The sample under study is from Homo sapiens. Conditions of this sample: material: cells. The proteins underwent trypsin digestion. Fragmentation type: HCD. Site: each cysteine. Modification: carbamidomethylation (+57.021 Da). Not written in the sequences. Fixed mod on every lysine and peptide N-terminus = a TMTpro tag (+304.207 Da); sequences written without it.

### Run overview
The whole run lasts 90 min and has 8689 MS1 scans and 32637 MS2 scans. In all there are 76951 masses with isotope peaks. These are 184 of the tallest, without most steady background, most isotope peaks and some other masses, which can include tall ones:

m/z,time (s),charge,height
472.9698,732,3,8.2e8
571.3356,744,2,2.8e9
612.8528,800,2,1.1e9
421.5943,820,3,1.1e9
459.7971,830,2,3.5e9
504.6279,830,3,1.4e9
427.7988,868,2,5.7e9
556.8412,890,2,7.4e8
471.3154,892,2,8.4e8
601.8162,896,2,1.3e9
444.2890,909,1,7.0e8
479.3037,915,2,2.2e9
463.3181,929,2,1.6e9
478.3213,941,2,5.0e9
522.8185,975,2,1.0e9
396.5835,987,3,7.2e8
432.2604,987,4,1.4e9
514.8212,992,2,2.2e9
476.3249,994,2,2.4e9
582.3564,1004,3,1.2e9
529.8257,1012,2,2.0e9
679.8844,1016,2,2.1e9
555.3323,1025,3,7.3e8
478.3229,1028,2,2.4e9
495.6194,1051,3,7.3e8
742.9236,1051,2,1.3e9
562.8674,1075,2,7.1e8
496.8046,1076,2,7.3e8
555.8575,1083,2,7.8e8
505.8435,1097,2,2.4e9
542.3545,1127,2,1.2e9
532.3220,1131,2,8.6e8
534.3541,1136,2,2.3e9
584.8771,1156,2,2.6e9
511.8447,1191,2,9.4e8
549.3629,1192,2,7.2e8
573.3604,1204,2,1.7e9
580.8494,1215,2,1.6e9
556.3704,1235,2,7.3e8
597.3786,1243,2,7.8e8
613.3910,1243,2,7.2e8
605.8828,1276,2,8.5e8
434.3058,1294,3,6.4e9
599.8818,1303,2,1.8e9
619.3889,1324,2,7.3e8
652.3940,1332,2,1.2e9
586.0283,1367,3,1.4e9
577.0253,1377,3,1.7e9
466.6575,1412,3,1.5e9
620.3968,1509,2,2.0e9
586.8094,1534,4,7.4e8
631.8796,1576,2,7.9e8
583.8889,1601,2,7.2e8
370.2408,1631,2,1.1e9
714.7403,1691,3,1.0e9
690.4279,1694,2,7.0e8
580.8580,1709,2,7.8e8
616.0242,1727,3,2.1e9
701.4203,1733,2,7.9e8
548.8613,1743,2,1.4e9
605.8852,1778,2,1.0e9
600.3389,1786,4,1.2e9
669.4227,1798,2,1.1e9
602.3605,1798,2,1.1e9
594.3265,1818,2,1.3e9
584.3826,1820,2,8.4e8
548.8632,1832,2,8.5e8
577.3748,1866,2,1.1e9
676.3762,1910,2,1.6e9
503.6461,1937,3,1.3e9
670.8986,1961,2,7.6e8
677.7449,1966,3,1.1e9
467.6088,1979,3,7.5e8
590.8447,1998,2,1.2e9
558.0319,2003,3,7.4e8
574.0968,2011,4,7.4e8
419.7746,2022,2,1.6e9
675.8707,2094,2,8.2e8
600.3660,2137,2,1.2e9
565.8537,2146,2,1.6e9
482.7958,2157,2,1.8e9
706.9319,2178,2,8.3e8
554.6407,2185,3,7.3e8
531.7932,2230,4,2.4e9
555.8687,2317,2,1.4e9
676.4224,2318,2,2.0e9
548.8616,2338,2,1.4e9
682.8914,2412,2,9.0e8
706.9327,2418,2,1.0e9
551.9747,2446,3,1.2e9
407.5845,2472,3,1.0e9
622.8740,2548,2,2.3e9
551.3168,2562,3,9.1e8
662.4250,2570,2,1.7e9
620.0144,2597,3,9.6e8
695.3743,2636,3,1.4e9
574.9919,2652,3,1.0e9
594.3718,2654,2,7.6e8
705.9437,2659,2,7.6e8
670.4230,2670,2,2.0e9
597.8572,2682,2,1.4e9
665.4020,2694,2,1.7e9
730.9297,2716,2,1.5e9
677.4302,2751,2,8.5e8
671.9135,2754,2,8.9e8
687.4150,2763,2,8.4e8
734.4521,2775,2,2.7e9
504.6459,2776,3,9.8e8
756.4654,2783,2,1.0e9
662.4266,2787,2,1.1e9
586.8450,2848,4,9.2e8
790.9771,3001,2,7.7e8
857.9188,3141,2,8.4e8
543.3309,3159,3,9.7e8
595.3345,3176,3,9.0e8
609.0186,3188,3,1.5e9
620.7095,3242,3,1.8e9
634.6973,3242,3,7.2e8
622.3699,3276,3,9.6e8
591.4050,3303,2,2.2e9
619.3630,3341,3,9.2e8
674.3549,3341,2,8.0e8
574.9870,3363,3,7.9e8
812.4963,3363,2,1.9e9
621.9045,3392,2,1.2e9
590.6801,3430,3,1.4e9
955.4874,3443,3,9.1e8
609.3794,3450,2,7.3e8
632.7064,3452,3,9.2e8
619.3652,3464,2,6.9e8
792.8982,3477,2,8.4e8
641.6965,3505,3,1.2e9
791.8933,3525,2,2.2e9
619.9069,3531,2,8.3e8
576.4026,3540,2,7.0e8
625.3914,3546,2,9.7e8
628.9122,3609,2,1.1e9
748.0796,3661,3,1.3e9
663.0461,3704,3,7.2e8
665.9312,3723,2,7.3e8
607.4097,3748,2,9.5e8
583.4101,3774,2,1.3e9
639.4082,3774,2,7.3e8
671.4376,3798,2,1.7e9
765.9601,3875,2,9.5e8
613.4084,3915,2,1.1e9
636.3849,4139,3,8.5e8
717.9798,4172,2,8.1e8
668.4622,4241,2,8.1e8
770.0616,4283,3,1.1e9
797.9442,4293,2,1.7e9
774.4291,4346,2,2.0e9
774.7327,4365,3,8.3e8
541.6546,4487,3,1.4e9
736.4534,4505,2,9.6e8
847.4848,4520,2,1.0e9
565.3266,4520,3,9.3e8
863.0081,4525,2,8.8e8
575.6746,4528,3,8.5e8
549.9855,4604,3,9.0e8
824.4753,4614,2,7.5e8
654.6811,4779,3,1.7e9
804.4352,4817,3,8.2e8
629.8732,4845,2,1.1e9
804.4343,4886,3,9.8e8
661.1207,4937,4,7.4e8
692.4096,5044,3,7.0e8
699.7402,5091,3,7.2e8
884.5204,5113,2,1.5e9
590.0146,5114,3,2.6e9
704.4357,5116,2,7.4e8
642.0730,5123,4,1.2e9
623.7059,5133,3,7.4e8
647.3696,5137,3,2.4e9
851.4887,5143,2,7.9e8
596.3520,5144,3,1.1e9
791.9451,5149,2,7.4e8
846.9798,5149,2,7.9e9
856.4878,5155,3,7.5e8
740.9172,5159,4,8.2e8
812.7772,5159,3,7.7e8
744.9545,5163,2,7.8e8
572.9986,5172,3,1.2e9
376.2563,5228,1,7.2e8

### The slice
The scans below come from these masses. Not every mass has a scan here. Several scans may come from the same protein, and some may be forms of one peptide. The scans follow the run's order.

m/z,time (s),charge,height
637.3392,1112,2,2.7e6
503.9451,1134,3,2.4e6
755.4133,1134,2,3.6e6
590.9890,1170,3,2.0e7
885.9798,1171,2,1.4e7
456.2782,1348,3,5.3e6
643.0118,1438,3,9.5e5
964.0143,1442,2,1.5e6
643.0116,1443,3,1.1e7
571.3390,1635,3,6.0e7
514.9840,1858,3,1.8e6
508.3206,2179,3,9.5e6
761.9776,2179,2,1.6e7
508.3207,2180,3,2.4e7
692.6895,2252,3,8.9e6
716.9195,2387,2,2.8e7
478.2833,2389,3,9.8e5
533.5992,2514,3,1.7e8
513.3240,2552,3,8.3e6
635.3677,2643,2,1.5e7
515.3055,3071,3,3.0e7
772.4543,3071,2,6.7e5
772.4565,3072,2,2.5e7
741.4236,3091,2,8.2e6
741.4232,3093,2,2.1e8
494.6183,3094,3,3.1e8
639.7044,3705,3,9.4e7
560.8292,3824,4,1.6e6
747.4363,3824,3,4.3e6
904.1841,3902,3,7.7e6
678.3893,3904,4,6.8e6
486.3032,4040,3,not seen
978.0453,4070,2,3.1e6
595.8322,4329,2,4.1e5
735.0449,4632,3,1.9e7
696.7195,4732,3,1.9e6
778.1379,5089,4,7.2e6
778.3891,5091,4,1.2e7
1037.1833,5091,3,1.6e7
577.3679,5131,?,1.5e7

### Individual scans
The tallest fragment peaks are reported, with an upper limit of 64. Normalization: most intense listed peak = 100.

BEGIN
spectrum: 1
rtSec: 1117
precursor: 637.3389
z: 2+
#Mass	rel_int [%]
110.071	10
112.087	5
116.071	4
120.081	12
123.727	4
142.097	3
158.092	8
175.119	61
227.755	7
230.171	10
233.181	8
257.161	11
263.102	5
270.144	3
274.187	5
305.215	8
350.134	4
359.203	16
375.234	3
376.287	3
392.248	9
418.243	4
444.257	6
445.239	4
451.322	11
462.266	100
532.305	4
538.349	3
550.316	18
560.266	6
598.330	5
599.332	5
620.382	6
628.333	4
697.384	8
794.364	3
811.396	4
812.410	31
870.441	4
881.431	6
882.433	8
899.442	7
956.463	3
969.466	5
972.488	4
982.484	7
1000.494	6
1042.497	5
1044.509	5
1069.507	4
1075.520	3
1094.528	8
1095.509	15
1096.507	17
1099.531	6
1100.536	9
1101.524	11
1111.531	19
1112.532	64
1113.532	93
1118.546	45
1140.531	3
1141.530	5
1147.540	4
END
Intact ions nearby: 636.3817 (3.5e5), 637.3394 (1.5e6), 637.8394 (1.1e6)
Best candidate: SASFDSTVR
Confidence: 99%
Peak assignments: 175.12 y1 +R, 274.19 y2 +V, 375.23 y3 +T, 462.27 y4 +S, 811.40 y7 +SFD, 882.43 y8 +A, 392.25 b1 +S, 550.32 b3 +AS, 697.38 b4 +F, 812.41 b5 +D, 899.44 b6 +S, 1000.49 b7 +T, 158.09 y1-NH3, 257.16 y2-NH3, 444.26 y4-H2O, 445.24 y4-NH3, 560.27 y5-NH3, 794.36 y7-NH3, 532.31 b3-H2O, 881.43 b6-H2O, 982.48 b7-H2O, 628.33 precursor-H2O++, 263.10 internal FD, 350.13 internal SFD, 112.09 R-NH3 immonium, 120.08 F immonium, 305.22 tag ion

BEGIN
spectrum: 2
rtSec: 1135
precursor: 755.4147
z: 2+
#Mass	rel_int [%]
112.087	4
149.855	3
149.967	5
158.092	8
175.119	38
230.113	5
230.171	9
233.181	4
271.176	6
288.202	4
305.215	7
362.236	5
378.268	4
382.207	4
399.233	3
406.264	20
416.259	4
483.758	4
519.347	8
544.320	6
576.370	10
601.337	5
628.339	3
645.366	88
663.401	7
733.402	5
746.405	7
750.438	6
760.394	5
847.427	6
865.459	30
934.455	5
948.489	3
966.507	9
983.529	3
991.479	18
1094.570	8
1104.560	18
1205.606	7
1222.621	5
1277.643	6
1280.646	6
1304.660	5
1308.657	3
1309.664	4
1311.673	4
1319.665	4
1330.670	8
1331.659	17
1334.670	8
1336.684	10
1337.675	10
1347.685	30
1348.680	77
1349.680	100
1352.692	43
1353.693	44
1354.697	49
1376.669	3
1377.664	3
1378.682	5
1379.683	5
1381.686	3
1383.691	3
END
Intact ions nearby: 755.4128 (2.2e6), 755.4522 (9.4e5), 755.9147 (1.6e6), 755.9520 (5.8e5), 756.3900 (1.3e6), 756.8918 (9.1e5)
Best candidate: TLGSSDTQQLR
Confidence: 99%
Peak assignments: 175.12 y1 +R, 288.20 y2 +L, 416.26 y3 +Q, 544.32 y4 +Q, 645.37 y5 +T, 760.39 y6 +D, 847.43 y7 +S, 934.46 y8 +S, 991.48 y9 +G, 1104.56 y10 +L, 406.26 b1 +T, 519.35 b2 +L, 576.37 b3 +G, 663.40 b4 +S, 750.44 b5 +S, 865.46 b6 +D, 966.51 b7 +T, 1094.57 b8 +Q, 1222.62 b9 +Q, 158.09 y1-NH3, 271.18 y2-NH3, 399.23 y3-NH3, 628.34 y5-NH3, 948.49 b7-H2O, 1205.61 b9-NH3, 378.27 a1, 746.41 precursor-H2O++, 112.09 R-NH3 immonium, 305.22 tag ion

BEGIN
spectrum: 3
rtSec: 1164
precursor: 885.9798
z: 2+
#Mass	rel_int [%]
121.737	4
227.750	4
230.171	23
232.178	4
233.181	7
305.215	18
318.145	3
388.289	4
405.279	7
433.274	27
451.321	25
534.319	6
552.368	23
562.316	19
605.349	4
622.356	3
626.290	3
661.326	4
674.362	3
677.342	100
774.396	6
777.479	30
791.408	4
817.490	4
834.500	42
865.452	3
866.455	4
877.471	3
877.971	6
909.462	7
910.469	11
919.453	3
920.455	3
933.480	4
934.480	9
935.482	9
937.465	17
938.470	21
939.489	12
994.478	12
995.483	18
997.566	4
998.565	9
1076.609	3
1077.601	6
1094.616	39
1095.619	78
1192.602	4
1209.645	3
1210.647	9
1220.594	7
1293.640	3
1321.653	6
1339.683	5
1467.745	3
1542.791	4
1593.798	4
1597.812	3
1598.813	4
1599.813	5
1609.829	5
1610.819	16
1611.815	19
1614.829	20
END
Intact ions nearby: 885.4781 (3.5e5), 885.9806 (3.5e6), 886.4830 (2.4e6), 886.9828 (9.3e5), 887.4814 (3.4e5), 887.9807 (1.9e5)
Best candidate: QEDPYGPQTK
Confidence: 99%
Peak assignments: 451.32 y1 +K, 552.37 y2 +T, 777.48 y4 +PQ, 834.50 y5 +G, 997.57 y6 +Y, 1094.62 y7 +P, 1209.65 y8 +D, 433.27 b1 +Q, 562.32 b2 +E, 677.34 b3 +D, 774.40 b4 +P, 937.47 b5 +Y, 994.48 b6 +G, 1076.61 y7-H2O, 1321.65 y9-NH3, 919.45 b5-H2O, 405.28 a1, 534.32 a2, 909.46 a5, 877.47 precursor-NH3++, 318.15 internal PYG, 305.22 tag ion, 877.97 precursor-NH3++ 13C, 920.46 b5-H2O 13C

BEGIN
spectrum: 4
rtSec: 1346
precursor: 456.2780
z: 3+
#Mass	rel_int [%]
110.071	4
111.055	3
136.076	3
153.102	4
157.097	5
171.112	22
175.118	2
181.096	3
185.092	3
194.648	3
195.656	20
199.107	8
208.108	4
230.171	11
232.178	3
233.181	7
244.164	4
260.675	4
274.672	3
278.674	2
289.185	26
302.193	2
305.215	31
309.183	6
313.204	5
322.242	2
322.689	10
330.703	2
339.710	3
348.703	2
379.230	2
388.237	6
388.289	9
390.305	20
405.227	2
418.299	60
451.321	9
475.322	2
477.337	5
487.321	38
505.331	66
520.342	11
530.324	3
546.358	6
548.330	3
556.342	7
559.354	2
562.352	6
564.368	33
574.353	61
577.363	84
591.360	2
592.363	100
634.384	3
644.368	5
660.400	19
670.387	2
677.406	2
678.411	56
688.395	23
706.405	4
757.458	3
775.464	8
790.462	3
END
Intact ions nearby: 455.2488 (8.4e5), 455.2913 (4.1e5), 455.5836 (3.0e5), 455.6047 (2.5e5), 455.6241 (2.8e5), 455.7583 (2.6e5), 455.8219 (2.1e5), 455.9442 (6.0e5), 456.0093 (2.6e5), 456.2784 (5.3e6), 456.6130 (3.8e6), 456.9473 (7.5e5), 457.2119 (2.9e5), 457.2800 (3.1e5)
Best candidate: ISSPTGS[Dehydrated]K
Confidence: 90%
Peak assignments: 451.32 y1 +K, 520.34 y2 +S[Dehydrated], 260.68 y2++, 577.36 y3 +G, 289.19 y3++, 678.41 y4 +T, 339.71 y4++, 775.46 y5 +P, 388.24 y5++, 418.30 b1 +I, 505.33 b2 +S, 592.36 b3 +S, 790.46 b5 +PT, 559.35 y3-H2O, 660.40 y4-H2O, 330.70 y4-H2O++, 757.46 y5-H2O, 379.23 y5-H2O++, 487.32 b2-H2O, 574.35 b3-H2O, 390.31 a1, 477.34 a2, 564.37 a3, 157.10 internal SP-CO, 171.11 internal PT-CO, 181.10 internal PT-H2O, 185.09 internal SP, 199.11 internal PT, 305.22 tag ion

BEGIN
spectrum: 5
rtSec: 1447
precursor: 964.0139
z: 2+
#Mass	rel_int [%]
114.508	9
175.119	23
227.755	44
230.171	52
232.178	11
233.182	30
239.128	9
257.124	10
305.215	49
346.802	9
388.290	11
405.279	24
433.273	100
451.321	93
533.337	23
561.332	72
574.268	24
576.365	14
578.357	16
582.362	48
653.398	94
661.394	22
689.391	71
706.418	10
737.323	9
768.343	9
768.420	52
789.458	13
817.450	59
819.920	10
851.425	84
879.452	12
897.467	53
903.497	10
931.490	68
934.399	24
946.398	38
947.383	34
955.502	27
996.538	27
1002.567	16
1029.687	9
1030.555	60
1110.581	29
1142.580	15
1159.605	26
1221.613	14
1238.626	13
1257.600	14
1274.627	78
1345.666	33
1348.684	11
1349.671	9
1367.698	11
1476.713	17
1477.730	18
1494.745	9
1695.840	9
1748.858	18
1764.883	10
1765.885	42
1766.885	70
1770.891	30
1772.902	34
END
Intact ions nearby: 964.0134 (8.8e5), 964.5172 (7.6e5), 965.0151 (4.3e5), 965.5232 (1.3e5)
Best candidate: QQQQNVEDAMK
Confidence: 99%
Peak assignments: 451.32 y1 +K, 582.36 y2 +M, 653.40 y3 +A, 768.42 y4 +D, 897.47 y5 +E, 996.54 y6 +V, 1110.58 y7 +N, 1238.63 y8 +Q, 1494.75 y10 +QQ, 433.27 b1 +Q, 561.33 b2 +Q, 689.39 b3 +Q, 817.45 b4 +Q, 931.49 b5 +N, 1030.56 b6 +V, 1159.61 b7 +E, 1274.63 b8 +D, 1345.67 b9 +A, 1476.71 b10 +M, 879.45 y5-H2O, 1221.61 y8-NH3, 1348.68 y9-H2O, 1349.67 y9-NH3, 1477.73 y10-NH3, 1142.58 b7-NH3, 1257.60 b8-NH3, 405.28 a1, 533.34 a2, 661.39 a3, 789.46 a4, 903.50 a5, 1002.57 a6, 955.50 precursor-NH3++, 257.12 internal QQ, 305.22 tag ion

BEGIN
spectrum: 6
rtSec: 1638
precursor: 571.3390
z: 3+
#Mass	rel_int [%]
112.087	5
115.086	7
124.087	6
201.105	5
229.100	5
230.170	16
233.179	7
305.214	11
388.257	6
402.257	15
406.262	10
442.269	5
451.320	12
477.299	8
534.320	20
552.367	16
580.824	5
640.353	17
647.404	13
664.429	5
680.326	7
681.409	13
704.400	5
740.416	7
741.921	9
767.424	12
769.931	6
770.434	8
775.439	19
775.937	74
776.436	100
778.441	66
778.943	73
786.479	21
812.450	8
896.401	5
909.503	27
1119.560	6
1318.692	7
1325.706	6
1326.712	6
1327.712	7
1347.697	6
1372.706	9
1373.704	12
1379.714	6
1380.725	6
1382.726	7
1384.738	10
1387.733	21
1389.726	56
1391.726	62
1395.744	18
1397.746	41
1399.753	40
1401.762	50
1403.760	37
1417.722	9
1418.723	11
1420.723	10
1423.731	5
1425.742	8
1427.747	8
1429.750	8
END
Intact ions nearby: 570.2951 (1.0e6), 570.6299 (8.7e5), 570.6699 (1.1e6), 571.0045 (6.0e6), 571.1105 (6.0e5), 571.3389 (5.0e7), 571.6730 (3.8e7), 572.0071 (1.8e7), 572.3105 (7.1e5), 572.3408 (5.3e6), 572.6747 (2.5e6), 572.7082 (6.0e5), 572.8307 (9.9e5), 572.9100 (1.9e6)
Best candidate: TAGLRPMETK
Confidence: 99%
Peak assignments: 451.32 y1 +K, 552.37 y2 +T, 681.41 y3 +E, 812.45 y4 +M, 909.50 y5 +P, 406.26 b1 +T, 477.30 b2 +A, 534.32 b3 +G, 647.40 b4 +L, 402.26 b5++ +R, 580.82 b8++ +PME, 786.48 b5-NH3, 442.27 b6-NH3++, 112.09 R-NH3 immonium, 305.21 tag ion

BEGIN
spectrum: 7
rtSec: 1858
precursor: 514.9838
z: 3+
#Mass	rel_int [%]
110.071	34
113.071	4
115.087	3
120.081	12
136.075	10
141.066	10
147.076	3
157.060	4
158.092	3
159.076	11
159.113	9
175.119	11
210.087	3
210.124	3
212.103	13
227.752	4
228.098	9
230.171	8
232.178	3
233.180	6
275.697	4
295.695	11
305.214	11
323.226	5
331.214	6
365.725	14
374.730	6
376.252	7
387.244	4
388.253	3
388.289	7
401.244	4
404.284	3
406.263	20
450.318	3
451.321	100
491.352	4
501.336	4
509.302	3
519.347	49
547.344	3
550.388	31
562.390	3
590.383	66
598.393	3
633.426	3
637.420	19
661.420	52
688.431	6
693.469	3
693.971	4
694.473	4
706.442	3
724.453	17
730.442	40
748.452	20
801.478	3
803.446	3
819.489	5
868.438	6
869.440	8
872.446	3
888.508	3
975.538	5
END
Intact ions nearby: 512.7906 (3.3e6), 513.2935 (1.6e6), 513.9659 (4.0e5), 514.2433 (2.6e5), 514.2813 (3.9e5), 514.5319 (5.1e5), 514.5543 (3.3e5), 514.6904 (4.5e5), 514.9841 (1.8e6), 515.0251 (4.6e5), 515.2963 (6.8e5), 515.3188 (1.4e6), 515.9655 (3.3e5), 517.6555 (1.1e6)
Best candidate: TIAASASSVK
Confidence: 99%
Peak assignments: 451.32 y1 +K, 550.39 y2 +V, 275.70 y2++, 637.42 y3 +S, 724.45 y4 +S, 406.26 b1 +T, 519.35 b2 +I, 590.38 b3 +A, 661.42 b4 +A, 748.45 b5 +S, 819.49 b6 +A, 706.44 y4-H2O, 501.34 b2-H2O, 730.44 b5-H2O, 801.48 b6-H2O, 888.51 b7-H2O, 975.54 b8-H2O, 491.35 a2, 562.39 a3, 633.43 a4, 141.07 internal AS-H2O, 159.08 internal AS, 305.21 tag ion

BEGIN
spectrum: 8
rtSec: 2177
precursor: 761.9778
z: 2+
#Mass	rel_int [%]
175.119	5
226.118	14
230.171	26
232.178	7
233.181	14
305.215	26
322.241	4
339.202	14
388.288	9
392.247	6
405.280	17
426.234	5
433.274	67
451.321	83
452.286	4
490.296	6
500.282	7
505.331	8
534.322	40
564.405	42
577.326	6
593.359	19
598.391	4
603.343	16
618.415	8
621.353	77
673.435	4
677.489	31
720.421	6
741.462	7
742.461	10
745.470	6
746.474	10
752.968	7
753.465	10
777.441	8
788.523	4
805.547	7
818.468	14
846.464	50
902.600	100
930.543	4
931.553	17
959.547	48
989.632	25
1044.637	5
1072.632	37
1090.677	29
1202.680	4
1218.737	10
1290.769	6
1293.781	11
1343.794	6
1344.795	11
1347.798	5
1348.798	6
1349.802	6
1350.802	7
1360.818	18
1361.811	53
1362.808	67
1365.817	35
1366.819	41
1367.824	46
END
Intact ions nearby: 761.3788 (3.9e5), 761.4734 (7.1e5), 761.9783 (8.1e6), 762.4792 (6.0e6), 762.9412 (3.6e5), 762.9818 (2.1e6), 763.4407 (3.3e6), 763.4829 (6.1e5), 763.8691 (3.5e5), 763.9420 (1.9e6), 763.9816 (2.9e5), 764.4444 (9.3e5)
Best candidate: QTSPQLLK
Confidence: 99%
Peak assignments: 451.32 y1 +K, 564.41 y2 +L, 677.49 y3 +L, 805.55 y4 +Q, 902.60 y5 +P, 989.63 y6 +S, 1090.68 y7 +T, 433.27 b1 +Q, 534.32 b2 +T, 621.35 b3 +S, 846.46 b5 +PQ, 959.55 b6 +L, 1072.63 b7 +L, 788.52 y4-NH3, 603.34 b3-H2O, 405.28 a1, 593.36 a3, 818.47 a5, 931.55 a6, 1044.64 a7, 752.97 precursor-H2O++, 753.47 precursor-NH3++, 226.12 internal PQ, 339.20 internal PQL, 426.23 internal SPQL, 452.29 internal PQLL, 305.22 tag ion

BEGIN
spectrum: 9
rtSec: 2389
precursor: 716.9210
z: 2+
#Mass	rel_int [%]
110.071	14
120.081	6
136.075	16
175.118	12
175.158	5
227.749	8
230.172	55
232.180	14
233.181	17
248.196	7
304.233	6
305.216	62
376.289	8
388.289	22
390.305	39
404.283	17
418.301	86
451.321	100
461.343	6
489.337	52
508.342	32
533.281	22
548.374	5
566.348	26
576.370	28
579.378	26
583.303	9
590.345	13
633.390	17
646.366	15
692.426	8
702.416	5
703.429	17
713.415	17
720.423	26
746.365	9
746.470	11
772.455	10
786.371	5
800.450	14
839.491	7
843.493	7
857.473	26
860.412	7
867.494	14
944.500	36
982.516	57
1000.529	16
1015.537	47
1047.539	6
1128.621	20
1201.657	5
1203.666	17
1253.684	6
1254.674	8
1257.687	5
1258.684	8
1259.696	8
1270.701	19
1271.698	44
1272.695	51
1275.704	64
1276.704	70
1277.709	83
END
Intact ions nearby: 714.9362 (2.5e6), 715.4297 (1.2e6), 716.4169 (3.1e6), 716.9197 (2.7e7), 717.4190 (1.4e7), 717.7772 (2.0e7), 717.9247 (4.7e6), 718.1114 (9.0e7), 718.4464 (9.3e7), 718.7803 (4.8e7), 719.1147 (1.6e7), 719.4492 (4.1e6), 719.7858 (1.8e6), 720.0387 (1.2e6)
Best candidate: LASGSFDK
Confidence: 99%
Peak assignments: 451.32 y1 +K, 566.35 y2 +D, 713.42 y3 +F, 800.45 y4 +S, 857.47 y5 +G, 944.50 y6 +S, 1015.54 y7 +A, 418.30 b1 +L, 489.34 b2 +A, 576.37 b3 +S, 633.39 b4 +G, 720.42 b5 +S, 867.49 b6 +F, 982.52 b7 +D, 702.42 b5-H2O, 390.31 a1, 461.34 a2, 548.37 a3, 692.43 a5, 120.08 F immonium, 305.22 tag ion

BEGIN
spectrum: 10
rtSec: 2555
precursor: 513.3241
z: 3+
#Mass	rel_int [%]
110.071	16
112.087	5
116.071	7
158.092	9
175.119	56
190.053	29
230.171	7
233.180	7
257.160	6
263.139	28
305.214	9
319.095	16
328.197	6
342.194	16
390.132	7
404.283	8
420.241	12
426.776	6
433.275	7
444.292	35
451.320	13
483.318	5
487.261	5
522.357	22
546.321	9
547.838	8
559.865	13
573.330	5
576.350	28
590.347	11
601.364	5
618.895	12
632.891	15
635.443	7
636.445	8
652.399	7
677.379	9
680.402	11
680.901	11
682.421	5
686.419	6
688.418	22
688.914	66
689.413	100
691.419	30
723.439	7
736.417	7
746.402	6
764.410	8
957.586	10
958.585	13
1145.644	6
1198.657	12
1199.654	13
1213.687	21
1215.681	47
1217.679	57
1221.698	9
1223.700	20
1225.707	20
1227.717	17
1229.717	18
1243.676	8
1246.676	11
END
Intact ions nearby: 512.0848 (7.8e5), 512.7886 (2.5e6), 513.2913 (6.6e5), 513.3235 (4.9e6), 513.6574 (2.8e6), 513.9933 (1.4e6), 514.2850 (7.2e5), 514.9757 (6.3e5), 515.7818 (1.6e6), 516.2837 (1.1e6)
Best candidate: DKLEGLVR
Confidence: 99%
Peak assignments: 175.12 y1 +R, 444.29 y4 +GLV, 573.33 y5 +E, 686.42 y6 +L, 559.87 y7++ +K, 420.24 b1 +D, 426.78 b2++ +K, 483.32 b3++ +L, 547.84 b4++ +E, 576.35 b5++ +G, 632.89 b6++ +L, 682.42 b7++ +V, 158.09 y1-NH3, 257.16 y2-NH3, 112.09 R-NH3 immonium, 305.21 tag ion

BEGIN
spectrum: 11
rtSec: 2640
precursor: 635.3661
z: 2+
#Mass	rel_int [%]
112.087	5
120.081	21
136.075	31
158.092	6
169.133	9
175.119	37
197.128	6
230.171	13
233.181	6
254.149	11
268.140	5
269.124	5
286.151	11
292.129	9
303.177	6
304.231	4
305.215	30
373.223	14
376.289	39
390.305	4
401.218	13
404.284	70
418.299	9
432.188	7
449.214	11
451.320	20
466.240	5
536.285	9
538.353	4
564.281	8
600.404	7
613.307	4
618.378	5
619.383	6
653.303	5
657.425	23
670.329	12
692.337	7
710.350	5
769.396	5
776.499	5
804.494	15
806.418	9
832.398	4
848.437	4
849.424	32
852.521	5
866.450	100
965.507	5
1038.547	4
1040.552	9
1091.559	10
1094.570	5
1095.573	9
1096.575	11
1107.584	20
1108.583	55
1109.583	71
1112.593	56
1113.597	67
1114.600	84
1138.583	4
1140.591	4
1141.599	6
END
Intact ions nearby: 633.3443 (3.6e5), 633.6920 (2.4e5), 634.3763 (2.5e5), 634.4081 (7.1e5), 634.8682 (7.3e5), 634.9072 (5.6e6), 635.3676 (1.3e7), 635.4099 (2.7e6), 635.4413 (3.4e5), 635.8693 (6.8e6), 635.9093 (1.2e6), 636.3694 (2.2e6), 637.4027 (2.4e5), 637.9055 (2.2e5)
Best candidate: VPVGFYQR
Confidence: 99%
Peak assignments: 175.12 y1 +R, 303.18 y2 +Q, 466.24 y3 +Y, 613.31 y4 +F, 670.33 y5 +G, 769.40 y6 +V, 866.45 y7 +P, 404.28 b1 +V, 600.40 b3 +PV, 657.43 b4 +G, 804.49 b5 +F, 158.09 y1-NH3, 286.15 y2-NH3, 449.21 y3-NH3, 653.30 y5-NH3, 849.42 y7-NH3, 376.29 a1, 776.50 a5, 254.15 internal PVG, 401.22 internal PVGF, 564.28 internal PVGFY, 692.34 internal PVGFYQ, 112.09 R-NH3 immonium, 120.08 F immonium, 136.08 Y immonium, 305.22 tag ion

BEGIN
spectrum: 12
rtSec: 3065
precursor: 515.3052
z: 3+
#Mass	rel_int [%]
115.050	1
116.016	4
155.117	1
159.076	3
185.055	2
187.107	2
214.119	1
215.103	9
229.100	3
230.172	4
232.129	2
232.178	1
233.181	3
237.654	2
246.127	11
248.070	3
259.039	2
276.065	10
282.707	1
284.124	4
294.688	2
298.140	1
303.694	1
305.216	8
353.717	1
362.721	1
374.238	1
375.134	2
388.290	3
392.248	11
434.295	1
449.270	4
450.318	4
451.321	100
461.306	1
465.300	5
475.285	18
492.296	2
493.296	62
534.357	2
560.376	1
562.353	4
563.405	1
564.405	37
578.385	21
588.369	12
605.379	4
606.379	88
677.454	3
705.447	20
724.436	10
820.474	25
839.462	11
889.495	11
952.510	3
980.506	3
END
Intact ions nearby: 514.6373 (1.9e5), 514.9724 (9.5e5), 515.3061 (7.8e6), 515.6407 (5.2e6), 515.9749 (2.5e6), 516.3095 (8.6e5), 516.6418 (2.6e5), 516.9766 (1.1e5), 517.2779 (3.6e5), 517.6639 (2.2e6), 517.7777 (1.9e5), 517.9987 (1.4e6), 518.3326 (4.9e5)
Best candidate: STIVDCLK
Confidence: 99%
Peak assignments: 451.32 y1 +K, 564.41 y2 +L, 282.71 y2++, 724.44 y3 +C, 362.72 y3++, 839.46 y4 +D, 392.25 b1 +S, 493.30 b2 +T, 606.38 b3 +I, 705.45 b4 +V, 820.47 b5 +D, 980.51 b6 +C, 434.30 y1-NH3, 475.29 b2-H2O, 588.37 b3-H2O, 465.30 a2, 578.39 a3, 677.45 a4, 952.51 a6, 187.11 internal VD-CO, 215.10 internal VD, 248.07 internal DC-CO, 276.07 internal DC, 375.13 internal VDC, 305.22 tag ion

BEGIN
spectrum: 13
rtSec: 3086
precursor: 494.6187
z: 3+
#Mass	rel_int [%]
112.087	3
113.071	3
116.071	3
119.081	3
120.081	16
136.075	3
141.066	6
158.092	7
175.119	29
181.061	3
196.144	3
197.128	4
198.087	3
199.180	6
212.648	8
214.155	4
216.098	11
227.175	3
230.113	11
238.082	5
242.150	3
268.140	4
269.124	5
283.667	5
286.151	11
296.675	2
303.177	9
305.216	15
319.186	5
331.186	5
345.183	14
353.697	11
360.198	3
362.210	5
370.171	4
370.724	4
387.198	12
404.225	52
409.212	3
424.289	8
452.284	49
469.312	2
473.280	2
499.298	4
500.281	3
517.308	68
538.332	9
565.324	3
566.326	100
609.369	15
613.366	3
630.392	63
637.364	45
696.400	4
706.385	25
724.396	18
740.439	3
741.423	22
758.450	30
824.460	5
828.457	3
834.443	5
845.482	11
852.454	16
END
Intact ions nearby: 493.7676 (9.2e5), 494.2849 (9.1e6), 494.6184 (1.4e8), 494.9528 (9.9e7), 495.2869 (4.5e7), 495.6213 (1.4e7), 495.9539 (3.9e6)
Best candidate: FNASQLITQR
Confidence: 99%
Peak assignments: 175.12 y1 +R, 303.18 y2 +Q, 404.23 y3 +T, 517.31 y4 +I, 630.39 y5 +L, 758.45 y6 +Q, 845.48 y7 +S, 452.28 b1 +F, 566.33 b2 +N, 637.36 b3 +A, 724.40 b4 +S, 852.45 b5 +Q, 158.09 y1-NH3, 286.15 y2-NH3, 387.20 y3-NH3, 499.30 y4-H2O, 500.28 y4-NH3, 613.37 y5-NH3, 740.44 y6-H2O, 741.42 y6-NH3, 370.72 y6-H2O++, 828.46 y7-NH3, 706.39 b4-H2O, 834.44 b5-H2O, 424.29 a1, 538.33 a2, 609.37 a3, 696.40 a4, 824.46 a5, 198.09 internal SQ-H2O, 199.18 internal LI-CO, 214.16 internal QL-CO, 216.10 internal SQ, 227.18 internal LI, 230.11 internal TQ, 242.15 internal QL, 112.09 R-NH3 immonium, 120.08 F immonium, 305.22 tag ion

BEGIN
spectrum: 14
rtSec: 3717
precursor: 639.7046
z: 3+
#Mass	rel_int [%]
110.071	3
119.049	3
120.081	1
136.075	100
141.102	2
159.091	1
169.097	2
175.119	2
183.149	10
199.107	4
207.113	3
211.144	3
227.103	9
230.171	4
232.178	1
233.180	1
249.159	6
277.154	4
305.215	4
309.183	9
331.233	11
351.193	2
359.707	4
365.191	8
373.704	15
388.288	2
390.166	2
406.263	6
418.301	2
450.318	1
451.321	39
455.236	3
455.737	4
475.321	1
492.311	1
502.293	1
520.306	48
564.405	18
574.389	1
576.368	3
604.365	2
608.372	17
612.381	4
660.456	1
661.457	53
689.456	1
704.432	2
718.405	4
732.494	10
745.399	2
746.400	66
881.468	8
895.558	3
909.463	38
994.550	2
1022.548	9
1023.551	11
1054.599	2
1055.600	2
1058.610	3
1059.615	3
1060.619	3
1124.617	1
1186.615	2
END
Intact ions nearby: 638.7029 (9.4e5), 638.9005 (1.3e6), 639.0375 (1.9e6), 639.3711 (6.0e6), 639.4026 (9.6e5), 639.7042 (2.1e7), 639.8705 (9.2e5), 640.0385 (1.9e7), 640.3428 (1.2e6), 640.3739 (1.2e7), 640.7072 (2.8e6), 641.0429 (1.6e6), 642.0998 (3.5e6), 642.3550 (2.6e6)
Best candidate: TNPEYIYAPLK
Confidence: 99%
Peak assignments: 451.32 y1 +K, 564.41 y2 +L, 661.46 y3 +P, 331.23 y3++, 732.49 y4 +A, 895.56 y5 +Y, 406.26 b1 +T, 520.31 b2 +N, 746.40 b4 +PE, 909.46 b5 +Y, 1022.55 b6 +I, 502.29 b2-H2O, 492.31 a2, 718.41 a4, 881.47 a5, 994.55 a6, 141.10 internal AP-CO, 169.10 internal AP, 183.15 internal PL-CO, 199.11 internal PE-CO, 211.14 internal PL, 227.10 internal PE, 249.16 internal YI-CO, 277.15 internal YI, 390.17 internal PEY, 136.08 Y immonium, 305.22 tag ion, 1023.55 b6 13C

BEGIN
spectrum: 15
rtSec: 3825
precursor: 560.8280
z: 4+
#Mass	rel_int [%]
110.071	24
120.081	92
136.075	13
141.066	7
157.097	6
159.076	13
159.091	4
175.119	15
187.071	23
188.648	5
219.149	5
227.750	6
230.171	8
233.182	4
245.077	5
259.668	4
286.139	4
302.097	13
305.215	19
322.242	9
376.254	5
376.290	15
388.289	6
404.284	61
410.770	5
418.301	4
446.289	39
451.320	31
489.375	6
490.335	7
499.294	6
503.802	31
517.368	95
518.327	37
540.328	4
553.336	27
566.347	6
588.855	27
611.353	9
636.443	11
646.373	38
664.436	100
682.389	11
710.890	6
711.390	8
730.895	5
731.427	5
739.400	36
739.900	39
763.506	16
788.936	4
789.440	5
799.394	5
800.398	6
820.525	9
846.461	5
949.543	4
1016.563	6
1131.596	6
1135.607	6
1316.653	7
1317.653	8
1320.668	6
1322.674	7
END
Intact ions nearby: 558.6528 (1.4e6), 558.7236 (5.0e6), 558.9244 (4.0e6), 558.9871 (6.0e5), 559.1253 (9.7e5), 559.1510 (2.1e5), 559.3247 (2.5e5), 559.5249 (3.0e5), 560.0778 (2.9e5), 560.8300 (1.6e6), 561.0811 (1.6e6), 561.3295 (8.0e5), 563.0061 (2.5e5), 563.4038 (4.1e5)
Best candidate: VIFVGEDAVDAGGVRK
Confidence: 99%
Peak assignments: 451.32 y1 +K, 410.77 y5++, 446.29 y6++ +A, 503.80 y7++ +D, 553.34 y8++ +V, 588.86 y9++ +A, 646.37 y10++ +D, 710.89 y11++ +E, 739.40 y12++ +G, 788.94 y13++ +V, 404.28 b1 +V, 517.37 b2 +I, 664.44 b3 +F, 763.51 b4 +V, 820.53 b5 +G, 376.29 a1, 489.38 a2, 636.44 a3, 157.10 internal VG, 159.08 internal GE-CO, 187.07 internal GE, 245.08 internal ED, 286.14 internal VGE, 302.10 internal GED, 120.08 F immonium, 305.22 tag ion, 711.39 y11++ 13C, 739.90 y12++ 13C, 789.44 y13++ 13C

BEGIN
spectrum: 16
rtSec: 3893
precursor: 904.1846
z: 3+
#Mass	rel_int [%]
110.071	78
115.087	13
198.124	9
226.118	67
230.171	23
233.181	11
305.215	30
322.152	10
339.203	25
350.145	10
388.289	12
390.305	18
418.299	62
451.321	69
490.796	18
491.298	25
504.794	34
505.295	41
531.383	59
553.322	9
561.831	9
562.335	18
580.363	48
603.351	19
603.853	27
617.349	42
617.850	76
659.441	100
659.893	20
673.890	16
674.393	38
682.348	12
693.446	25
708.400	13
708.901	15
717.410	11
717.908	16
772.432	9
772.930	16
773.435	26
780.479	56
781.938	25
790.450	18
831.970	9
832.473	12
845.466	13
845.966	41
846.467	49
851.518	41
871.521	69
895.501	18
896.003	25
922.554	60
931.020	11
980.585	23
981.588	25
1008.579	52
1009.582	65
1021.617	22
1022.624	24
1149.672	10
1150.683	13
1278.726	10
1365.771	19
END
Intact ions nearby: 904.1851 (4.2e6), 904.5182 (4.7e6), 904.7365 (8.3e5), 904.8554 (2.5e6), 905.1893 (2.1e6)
Best candidate: LIQPDHPQISQQVAASLEK
Confidence: 99%
Peak assignments: 451.32 y1 +K, 580.36 y2 +E, 693.45 y3 +L, 780.48 y4 +S, 851.52 y5 +A, 922.55 y6 +A, 1021.62 y7 +V, 1149.67 y8 +Q, 418.30 b1 +L, 531.38 b2 +I, 659.44 b3 +Q, 871.52 b5 +PD, 1008.58 b6 +H, 504.79 b6++, 553.32 b7++ +P, 617.35 b8++ +Q, 673.89 b9++ +I, 717.41 b10++ +S, 845.47 b12++ +QQ, 708.40 b10-H2O++, 708.90 b10-NH3++, 772.43 b11-H2O++, 772.93 b11-NH3++, 390.31 a1, 980.59 a6, 198.12 internal QP-CO, 226.12 internal QP, 339.20 internal IQP, 350.15 internal PDH, 682.35 internal PQISQQ, 110.07 H immonium, 305.22 tag ion, 505.30 b6++ 13C, 717.91 b10++ 13C, 773.44 b11-NH3++ 13C, 981.59 a6 13C, 1009.58 b6 13C, 1022.62 y7 13C, 1150.68 y8 13C

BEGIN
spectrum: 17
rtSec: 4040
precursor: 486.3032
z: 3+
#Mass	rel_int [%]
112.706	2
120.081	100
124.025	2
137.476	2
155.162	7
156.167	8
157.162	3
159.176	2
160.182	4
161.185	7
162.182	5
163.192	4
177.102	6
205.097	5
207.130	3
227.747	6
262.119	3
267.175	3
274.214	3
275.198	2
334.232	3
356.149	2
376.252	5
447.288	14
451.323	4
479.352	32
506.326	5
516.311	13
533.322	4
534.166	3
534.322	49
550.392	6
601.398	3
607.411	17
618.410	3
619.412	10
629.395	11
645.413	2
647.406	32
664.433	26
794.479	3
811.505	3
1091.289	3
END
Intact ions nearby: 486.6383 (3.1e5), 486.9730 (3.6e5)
Best candidate: no confident match

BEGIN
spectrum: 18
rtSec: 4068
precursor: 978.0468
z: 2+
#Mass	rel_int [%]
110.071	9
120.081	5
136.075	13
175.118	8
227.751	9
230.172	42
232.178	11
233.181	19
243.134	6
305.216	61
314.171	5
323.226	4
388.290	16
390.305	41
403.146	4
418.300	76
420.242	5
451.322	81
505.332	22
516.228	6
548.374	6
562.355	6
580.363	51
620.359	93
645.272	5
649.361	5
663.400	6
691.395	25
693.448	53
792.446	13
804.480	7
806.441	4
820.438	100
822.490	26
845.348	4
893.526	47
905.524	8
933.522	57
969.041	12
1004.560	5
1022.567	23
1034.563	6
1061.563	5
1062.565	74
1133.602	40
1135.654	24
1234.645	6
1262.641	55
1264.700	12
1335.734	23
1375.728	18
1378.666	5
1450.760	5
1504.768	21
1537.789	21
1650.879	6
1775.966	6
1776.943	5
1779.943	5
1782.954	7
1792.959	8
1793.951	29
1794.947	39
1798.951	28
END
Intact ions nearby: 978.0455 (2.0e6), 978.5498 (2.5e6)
Best candidate: ISDAELEAELEK
Confidence: 99%
Peak assignments: 451.32 y1 +K, 580.36 y2 +E, 693.45 y3 +L, 822.49 y4 +E, 893.53 y5 +A, 1022.57 y6 +E, 1135.65 y7 +L, 1264.70 y8 +E, 1335.73 y9 +A, 1450.76 y10 +D, 1537.79 y11 +S, 418.30 b1 +I, 505.33 b2 +S, 620.36 b3 +D, 691.40 b4 +A, 820.44 b5 +E, 933.52 b6 +L, 1062.57 b7 +E, 1133.60 b8 +A, 1262.64 b9 +E, 1375.73 b10 +L, 1504.77 b11 +E, 562.36 y2-H2O, 804.48 y4-H2O, 1004.56 y6-H2O, 390.31 a1, 663.40 a4, 792.45 a5, 905.52 a6, 1034.56 a7, 1234.65 a9, 969.04 precursor-H2O++, 243.13 internal EL, 314.17 internal AEL, 403.15 internal SDAE, 305.22 tag ion

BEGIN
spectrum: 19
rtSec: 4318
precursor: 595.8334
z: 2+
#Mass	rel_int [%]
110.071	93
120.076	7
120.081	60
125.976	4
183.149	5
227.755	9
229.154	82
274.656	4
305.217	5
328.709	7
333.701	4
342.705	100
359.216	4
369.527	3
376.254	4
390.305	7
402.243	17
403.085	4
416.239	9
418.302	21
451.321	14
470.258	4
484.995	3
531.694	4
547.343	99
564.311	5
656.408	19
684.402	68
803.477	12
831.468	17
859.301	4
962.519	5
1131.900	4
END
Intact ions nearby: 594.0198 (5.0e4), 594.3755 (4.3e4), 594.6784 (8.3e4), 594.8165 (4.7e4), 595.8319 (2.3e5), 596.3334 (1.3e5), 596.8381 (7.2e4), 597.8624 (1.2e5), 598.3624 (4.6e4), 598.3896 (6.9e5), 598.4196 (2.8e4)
Best candidate: IEHFMPL
Confidence: 95%
Peak assignments: 229.15 y2 +PL, 418.30 b1 +I, 547.34 b2 +E, 684.40 b3 +H, 831.47 b4 +F, 416.24 b4++, 962.52 b5 +M, 390.31 a1, 656.41 a3, 803.48 a4, 110.07 H immonium, 120.08 F immonium, 305.22 tag ion

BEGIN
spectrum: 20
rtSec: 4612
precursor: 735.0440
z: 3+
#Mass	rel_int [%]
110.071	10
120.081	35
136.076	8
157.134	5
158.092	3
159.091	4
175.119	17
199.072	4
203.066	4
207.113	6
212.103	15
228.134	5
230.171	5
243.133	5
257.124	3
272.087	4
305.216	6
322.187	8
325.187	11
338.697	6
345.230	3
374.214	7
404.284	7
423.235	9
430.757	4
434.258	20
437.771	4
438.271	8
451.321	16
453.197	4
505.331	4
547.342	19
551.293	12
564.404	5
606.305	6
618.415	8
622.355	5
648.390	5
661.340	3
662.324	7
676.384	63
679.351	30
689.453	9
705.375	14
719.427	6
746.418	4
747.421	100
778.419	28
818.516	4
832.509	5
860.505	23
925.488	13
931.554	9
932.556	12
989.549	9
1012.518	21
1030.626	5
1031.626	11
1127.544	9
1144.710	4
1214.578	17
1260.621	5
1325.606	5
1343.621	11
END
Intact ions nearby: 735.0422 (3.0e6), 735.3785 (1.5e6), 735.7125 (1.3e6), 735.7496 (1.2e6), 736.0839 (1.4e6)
Best candidate: EIEAIESDSFVQQTFR
Confidence: 99%
Peak assignments: 175.12 y1 +R, 322.19 y2 +F, 423.24 y3 +T, 551.29 y4 +Q, 679.35 y5 +Q, 778.42 y6 +V, 925.49 y7 +F, 1012.52 y8 +S, 1127.54 y9 +D, 1214.58 y10 +S, 1343.62 y11 +E, 434.26 b1 +E, 547.34 b2 +I, 676.38 b3 +E, 747.42 b4 +A, 860.51 b5 +I, 989.55 b6 +E, 158.09 y1-NH3, 661.34 y5-H2O, 662.32 y5-NH3, 1325.61 y11-H2O, 1260.62 b9-H2O, 648.39 a3, 719.43 a4, 832.51 a5, 203.07 internal SD, 228.13 internal VQ, 243.13 internal IE, 257.12 internal QQ, 120.08 F immonium, 305.22 tag ion

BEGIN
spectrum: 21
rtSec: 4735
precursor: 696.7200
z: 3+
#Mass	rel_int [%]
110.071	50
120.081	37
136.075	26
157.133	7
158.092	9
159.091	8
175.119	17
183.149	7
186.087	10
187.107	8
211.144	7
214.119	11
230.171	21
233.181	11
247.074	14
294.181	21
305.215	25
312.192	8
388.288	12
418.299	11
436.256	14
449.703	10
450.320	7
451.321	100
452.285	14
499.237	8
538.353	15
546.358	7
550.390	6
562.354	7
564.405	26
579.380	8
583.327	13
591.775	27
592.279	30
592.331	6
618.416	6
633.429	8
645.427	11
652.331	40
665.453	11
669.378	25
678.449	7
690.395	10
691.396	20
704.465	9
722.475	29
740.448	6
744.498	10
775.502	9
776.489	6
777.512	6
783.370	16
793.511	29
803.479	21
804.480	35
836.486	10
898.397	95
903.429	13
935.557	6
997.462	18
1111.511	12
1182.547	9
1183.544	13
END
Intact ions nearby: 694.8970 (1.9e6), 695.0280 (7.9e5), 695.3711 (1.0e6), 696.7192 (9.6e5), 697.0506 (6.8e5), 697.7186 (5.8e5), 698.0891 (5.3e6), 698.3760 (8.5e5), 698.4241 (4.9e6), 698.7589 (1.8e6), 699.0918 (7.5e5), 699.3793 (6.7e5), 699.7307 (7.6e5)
Best candidate: MSEMDVNAIAGTLK
Confidence: 90%
Peak assignments: 451.32 y1 +K, 564.41 y2 +L, 665.45 y3 +T, 722.48 y4 +G, 793.51 y5 +A, 436.26 b1 +M, 652.33 b3 +SE, 783.37 b4 +M, 898.40 b5 +D, 997.46 b6 +V, 1111.51 b7 +N, 1182.55 b8 +A, 704.47 y4-H2O, 775.50 y5-H2O, 776.49 y5-NH3, 305.22 tag ion, 1183.54 b8 13C

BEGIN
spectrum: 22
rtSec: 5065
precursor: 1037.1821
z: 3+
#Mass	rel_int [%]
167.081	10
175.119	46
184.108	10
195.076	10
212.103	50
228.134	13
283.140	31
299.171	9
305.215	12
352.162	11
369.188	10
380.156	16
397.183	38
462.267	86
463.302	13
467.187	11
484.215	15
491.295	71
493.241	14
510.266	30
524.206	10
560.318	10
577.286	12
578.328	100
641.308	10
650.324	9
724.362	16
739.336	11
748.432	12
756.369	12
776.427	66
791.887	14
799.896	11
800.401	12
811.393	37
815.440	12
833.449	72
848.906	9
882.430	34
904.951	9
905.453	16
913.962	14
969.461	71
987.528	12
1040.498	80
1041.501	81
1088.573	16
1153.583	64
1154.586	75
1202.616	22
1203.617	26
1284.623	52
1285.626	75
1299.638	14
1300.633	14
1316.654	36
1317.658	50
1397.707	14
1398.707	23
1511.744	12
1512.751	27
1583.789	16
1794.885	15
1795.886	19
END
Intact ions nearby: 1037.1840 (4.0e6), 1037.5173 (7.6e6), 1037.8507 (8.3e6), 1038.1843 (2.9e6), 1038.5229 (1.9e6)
Relative to scan 1, this peptide measures about 1835.86 Da heavier. The peaks in common include that scan's y1, y4, y7 and y8.
Best candidate: WSPTGPGTNNPNANLMLASASFDSTVR
Confidence: 99%
Peak assignments: 175.12 y1 +R, 462.27 y4 +STV, 577.29 y5 +D, 724.36 y6 +F, 811.39 y7 +S, 882.43 y8 +A, 969.46 y9 +S, 1040.50 y10 +A, 1153.58 y11 +L, 1284.62 y12 +M, 1397.71 y13 +L, 1511.74 y14 +N, 756.37 y14++, 791.89 y15++ +A, 848.91 y16++ +N, 491.30 b1 +W, 578.33 b2 +S, 776.43 b4 +PT, 833.45 b5 +G, 987.53 b7 +PG, 1088.57 b8 +T, 1202.62 b9 +N, 1316.65 b10 +N, 560.32 b2-H2O, 815.44 b5-H2O, 1299.64 b10-NH3, 463.30 a1, 748.43 a4, 184.11 internal NP-CO, 212.10 internal NP, 228.13 internal NL, 283.14 internal PNA, 299.17 internal ANL, 397.18 internal NPNA, 484.22 internal PGTNN, 510.27 internal PNANL, 641.31 internal PNANLM, 305.22 tag ion, 1041.50 y10 13C, 1154.59 y11 13C, 1203.62 b9 13C, 1285.63 y12 13C, 1300.63 b10-NH3 13C, 1317.66 b10 13C, 1398.71 y13 13C

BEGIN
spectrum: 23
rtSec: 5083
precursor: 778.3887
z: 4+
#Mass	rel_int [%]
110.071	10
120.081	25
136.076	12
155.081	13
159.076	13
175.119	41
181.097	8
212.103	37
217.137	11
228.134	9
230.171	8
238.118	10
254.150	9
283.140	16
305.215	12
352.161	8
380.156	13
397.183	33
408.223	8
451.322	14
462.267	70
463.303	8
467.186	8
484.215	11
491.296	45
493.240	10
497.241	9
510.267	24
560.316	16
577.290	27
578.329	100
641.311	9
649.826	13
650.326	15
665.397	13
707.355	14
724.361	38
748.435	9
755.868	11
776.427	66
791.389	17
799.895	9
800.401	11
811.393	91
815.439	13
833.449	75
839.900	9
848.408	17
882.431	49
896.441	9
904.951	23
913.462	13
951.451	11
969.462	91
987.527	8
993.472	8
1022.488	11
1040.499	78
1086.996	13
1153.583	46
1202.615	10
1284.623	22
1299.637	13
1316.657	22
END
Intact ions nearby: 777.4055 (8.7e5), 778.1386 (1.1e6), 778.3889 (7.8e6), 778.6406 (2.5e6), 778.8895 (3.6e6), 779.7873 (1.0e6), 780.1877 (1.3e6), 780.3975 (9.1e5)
Best candidate: WSPTGPGTNNPNANLMLASASFDSTVR with an M+1 precursor
Confidence: 98%
Peak assignments: 175.12 y1 +R, 462.27 y4 +STV, 577.29 y5 +D, 724.36 y6 +F, 811.39 y7 +S, 882.43 y8 +A, 969.46 y9 +S, 1040.50 y10 +A, 1153.58 y11 +L, 1284.62 y12 +M, 491.30 b1 +W, 578.33 b2 +S, 776.43 b4 +PT, 833.45 b5 +G, 987.53 b7 +PG, 1202.62 b9 +TN, 1316.66 b10 +N, 951.45 y9-H2O, 1022.49 y10-H2O, 560.32 b2-H2O, 815.44 b5-H2O, 1299.64 b10-NH3, 463.30 a1, 748.44 a4, 155.08 internal GP, 159.08 internal TG, 212.10 internal NP, 228.13 internal NL, 283.14 internal PNA, 397.18 internal NPNA, 484.22 internal PGTNN, 510.27 internal PNANL, 641.31 internal PNANLM, 120.08 F immonium, 305.22 tag ion

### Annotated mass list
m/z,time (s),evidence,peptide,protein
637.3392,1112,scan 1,SASFDSTVR,TBL1XR1 (or a close relative)
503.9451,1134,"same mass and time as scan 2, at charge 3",TLGSSDTQQLR,BUD13
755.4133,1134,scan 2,TLGSSDTQQLR,BUD13
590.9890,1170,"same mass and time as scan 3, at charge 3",QEDPYGPQTK,NKRF
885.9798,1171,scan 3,QEDPYGPQTK,NKRF
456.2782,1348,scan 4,ISSPTGS[Dehydrated]K,PHB2
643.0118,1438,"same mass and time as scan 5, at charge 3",QQQQNVEDAMK,BUD13
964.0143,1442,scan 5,QQQQNVEDAMK,BUD13
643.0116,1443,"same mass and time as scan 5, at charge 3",QQQQNVEDAMK,BUD13
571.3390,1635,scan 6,TAGLRPMETK,NMT1
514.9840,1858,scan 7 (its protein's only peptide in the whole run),TIAASASSVK,TSNARE1 (rests on one peptide)
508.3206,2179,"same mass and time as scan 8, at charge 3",QTSPQLLK,HERC4
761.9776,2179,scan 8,QTSPQLLK,HERC4
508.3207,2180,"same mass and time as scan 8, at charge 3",QTSPQLLK,HERC4
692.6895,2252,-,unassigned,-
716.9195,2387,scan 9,LASGSFDK,TBL1XR1 (or a close relative)
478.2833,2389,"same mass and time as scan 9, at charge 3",LASGSFDK,TBL1XR1 (or a close relative)
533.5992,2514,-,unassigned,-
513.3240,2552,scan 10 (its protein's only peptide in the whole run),DKLEGLVR,DGLUCY (rests on one peptide)
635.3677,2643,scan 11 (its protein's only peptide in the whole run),VPVGFYQR,PHKA2 (rests on one peptide)
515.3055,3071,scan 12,STIVDCLK,AP1G1
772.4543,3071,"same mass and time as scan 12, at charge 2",STIVDCLK,AP1G1
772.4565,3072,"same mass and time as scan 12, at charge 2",STIVDCLK,AP1G1
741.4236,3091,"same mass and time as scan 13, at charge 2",FNASQLITQR,PHB2
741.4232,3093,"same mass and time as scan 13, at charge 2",FNASQLITQR,PHB2
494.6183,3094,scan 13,FNASQLITQR,PHB2
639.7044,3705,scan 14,TNPEYIYAPLK,NKRF
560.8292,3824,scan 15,VIFVGEDAVDAGGVRK,HERC4
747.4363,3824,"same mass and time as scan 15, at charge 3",VIFVGEDAVDAGGVRK,HERC4
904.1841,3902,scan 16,LIQPDHPQISQQVAASLEK,HERC4
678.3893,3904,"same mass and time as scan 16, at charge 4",LIQPDHPQISQQVAASLEK,HERC4
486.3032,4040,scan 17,unassigned,-
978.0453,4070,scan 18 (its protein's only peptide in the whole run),ISDAELEAELEK,CHMP7 (rests on one peptide)
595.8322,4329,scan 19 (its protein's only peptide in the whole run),IEHFMPL,AP1M2 (rests on one peptide)
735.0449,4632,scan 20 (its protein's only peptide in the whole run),EIEAIESDSFVQQTFR,RSRC1 (rests on one peptide)
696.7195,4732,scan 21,MSEMDVNAIAGTLK,BCR
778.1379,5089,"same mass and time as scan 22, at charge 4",WSPTGPGTNNPNANLMLASASFDSTVR,TBL1XR1
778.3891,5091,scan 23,WSPTGPGTNNPNANLMLASASFDSTVR with an M+1 precursor,TBL1XR1
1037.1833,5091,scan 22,WSPTGPGTNNPNANLMLASASFDSTVR,TBL1XR1
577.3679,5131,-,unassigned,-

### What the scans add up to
- Scans 1, 9, 22 and 23: 3 peptides of F-box-like/WD repeat-containing protein TBL1XR1 (TBL1XR1, Q9BZK7). These scans cover residues 399-425 and 457-464 of its 514 residues. 2 of the peptides could also come from a close relative.
- Scans 2 and 5: 2 peptides of BUD13 homolog (BUD13, Q9BRD0). These scans cover residues 255-265 and 506-516 of its 619 residues.
- Scans 3 and 14: 2 peptides of NF-kappa-B-repressing factor (NKRF, O15226). These scans cover residues 72-81 and 212-222 of its 690 residues.
- Scans 4 and 13: 2 peptides of Prohibitin-2 (PHB2, Q99623). These scans cover residues 90-97 and 148-157 of its 299 residues.
- Scans 8, 15 and 16: 3 peptides of Probable E3 ubiquitin-protein ligase HERC4 (HERC4, Q5GLZ8). These scans cover residues 178-185, 470-488 and 740-755 of its 1057 residues.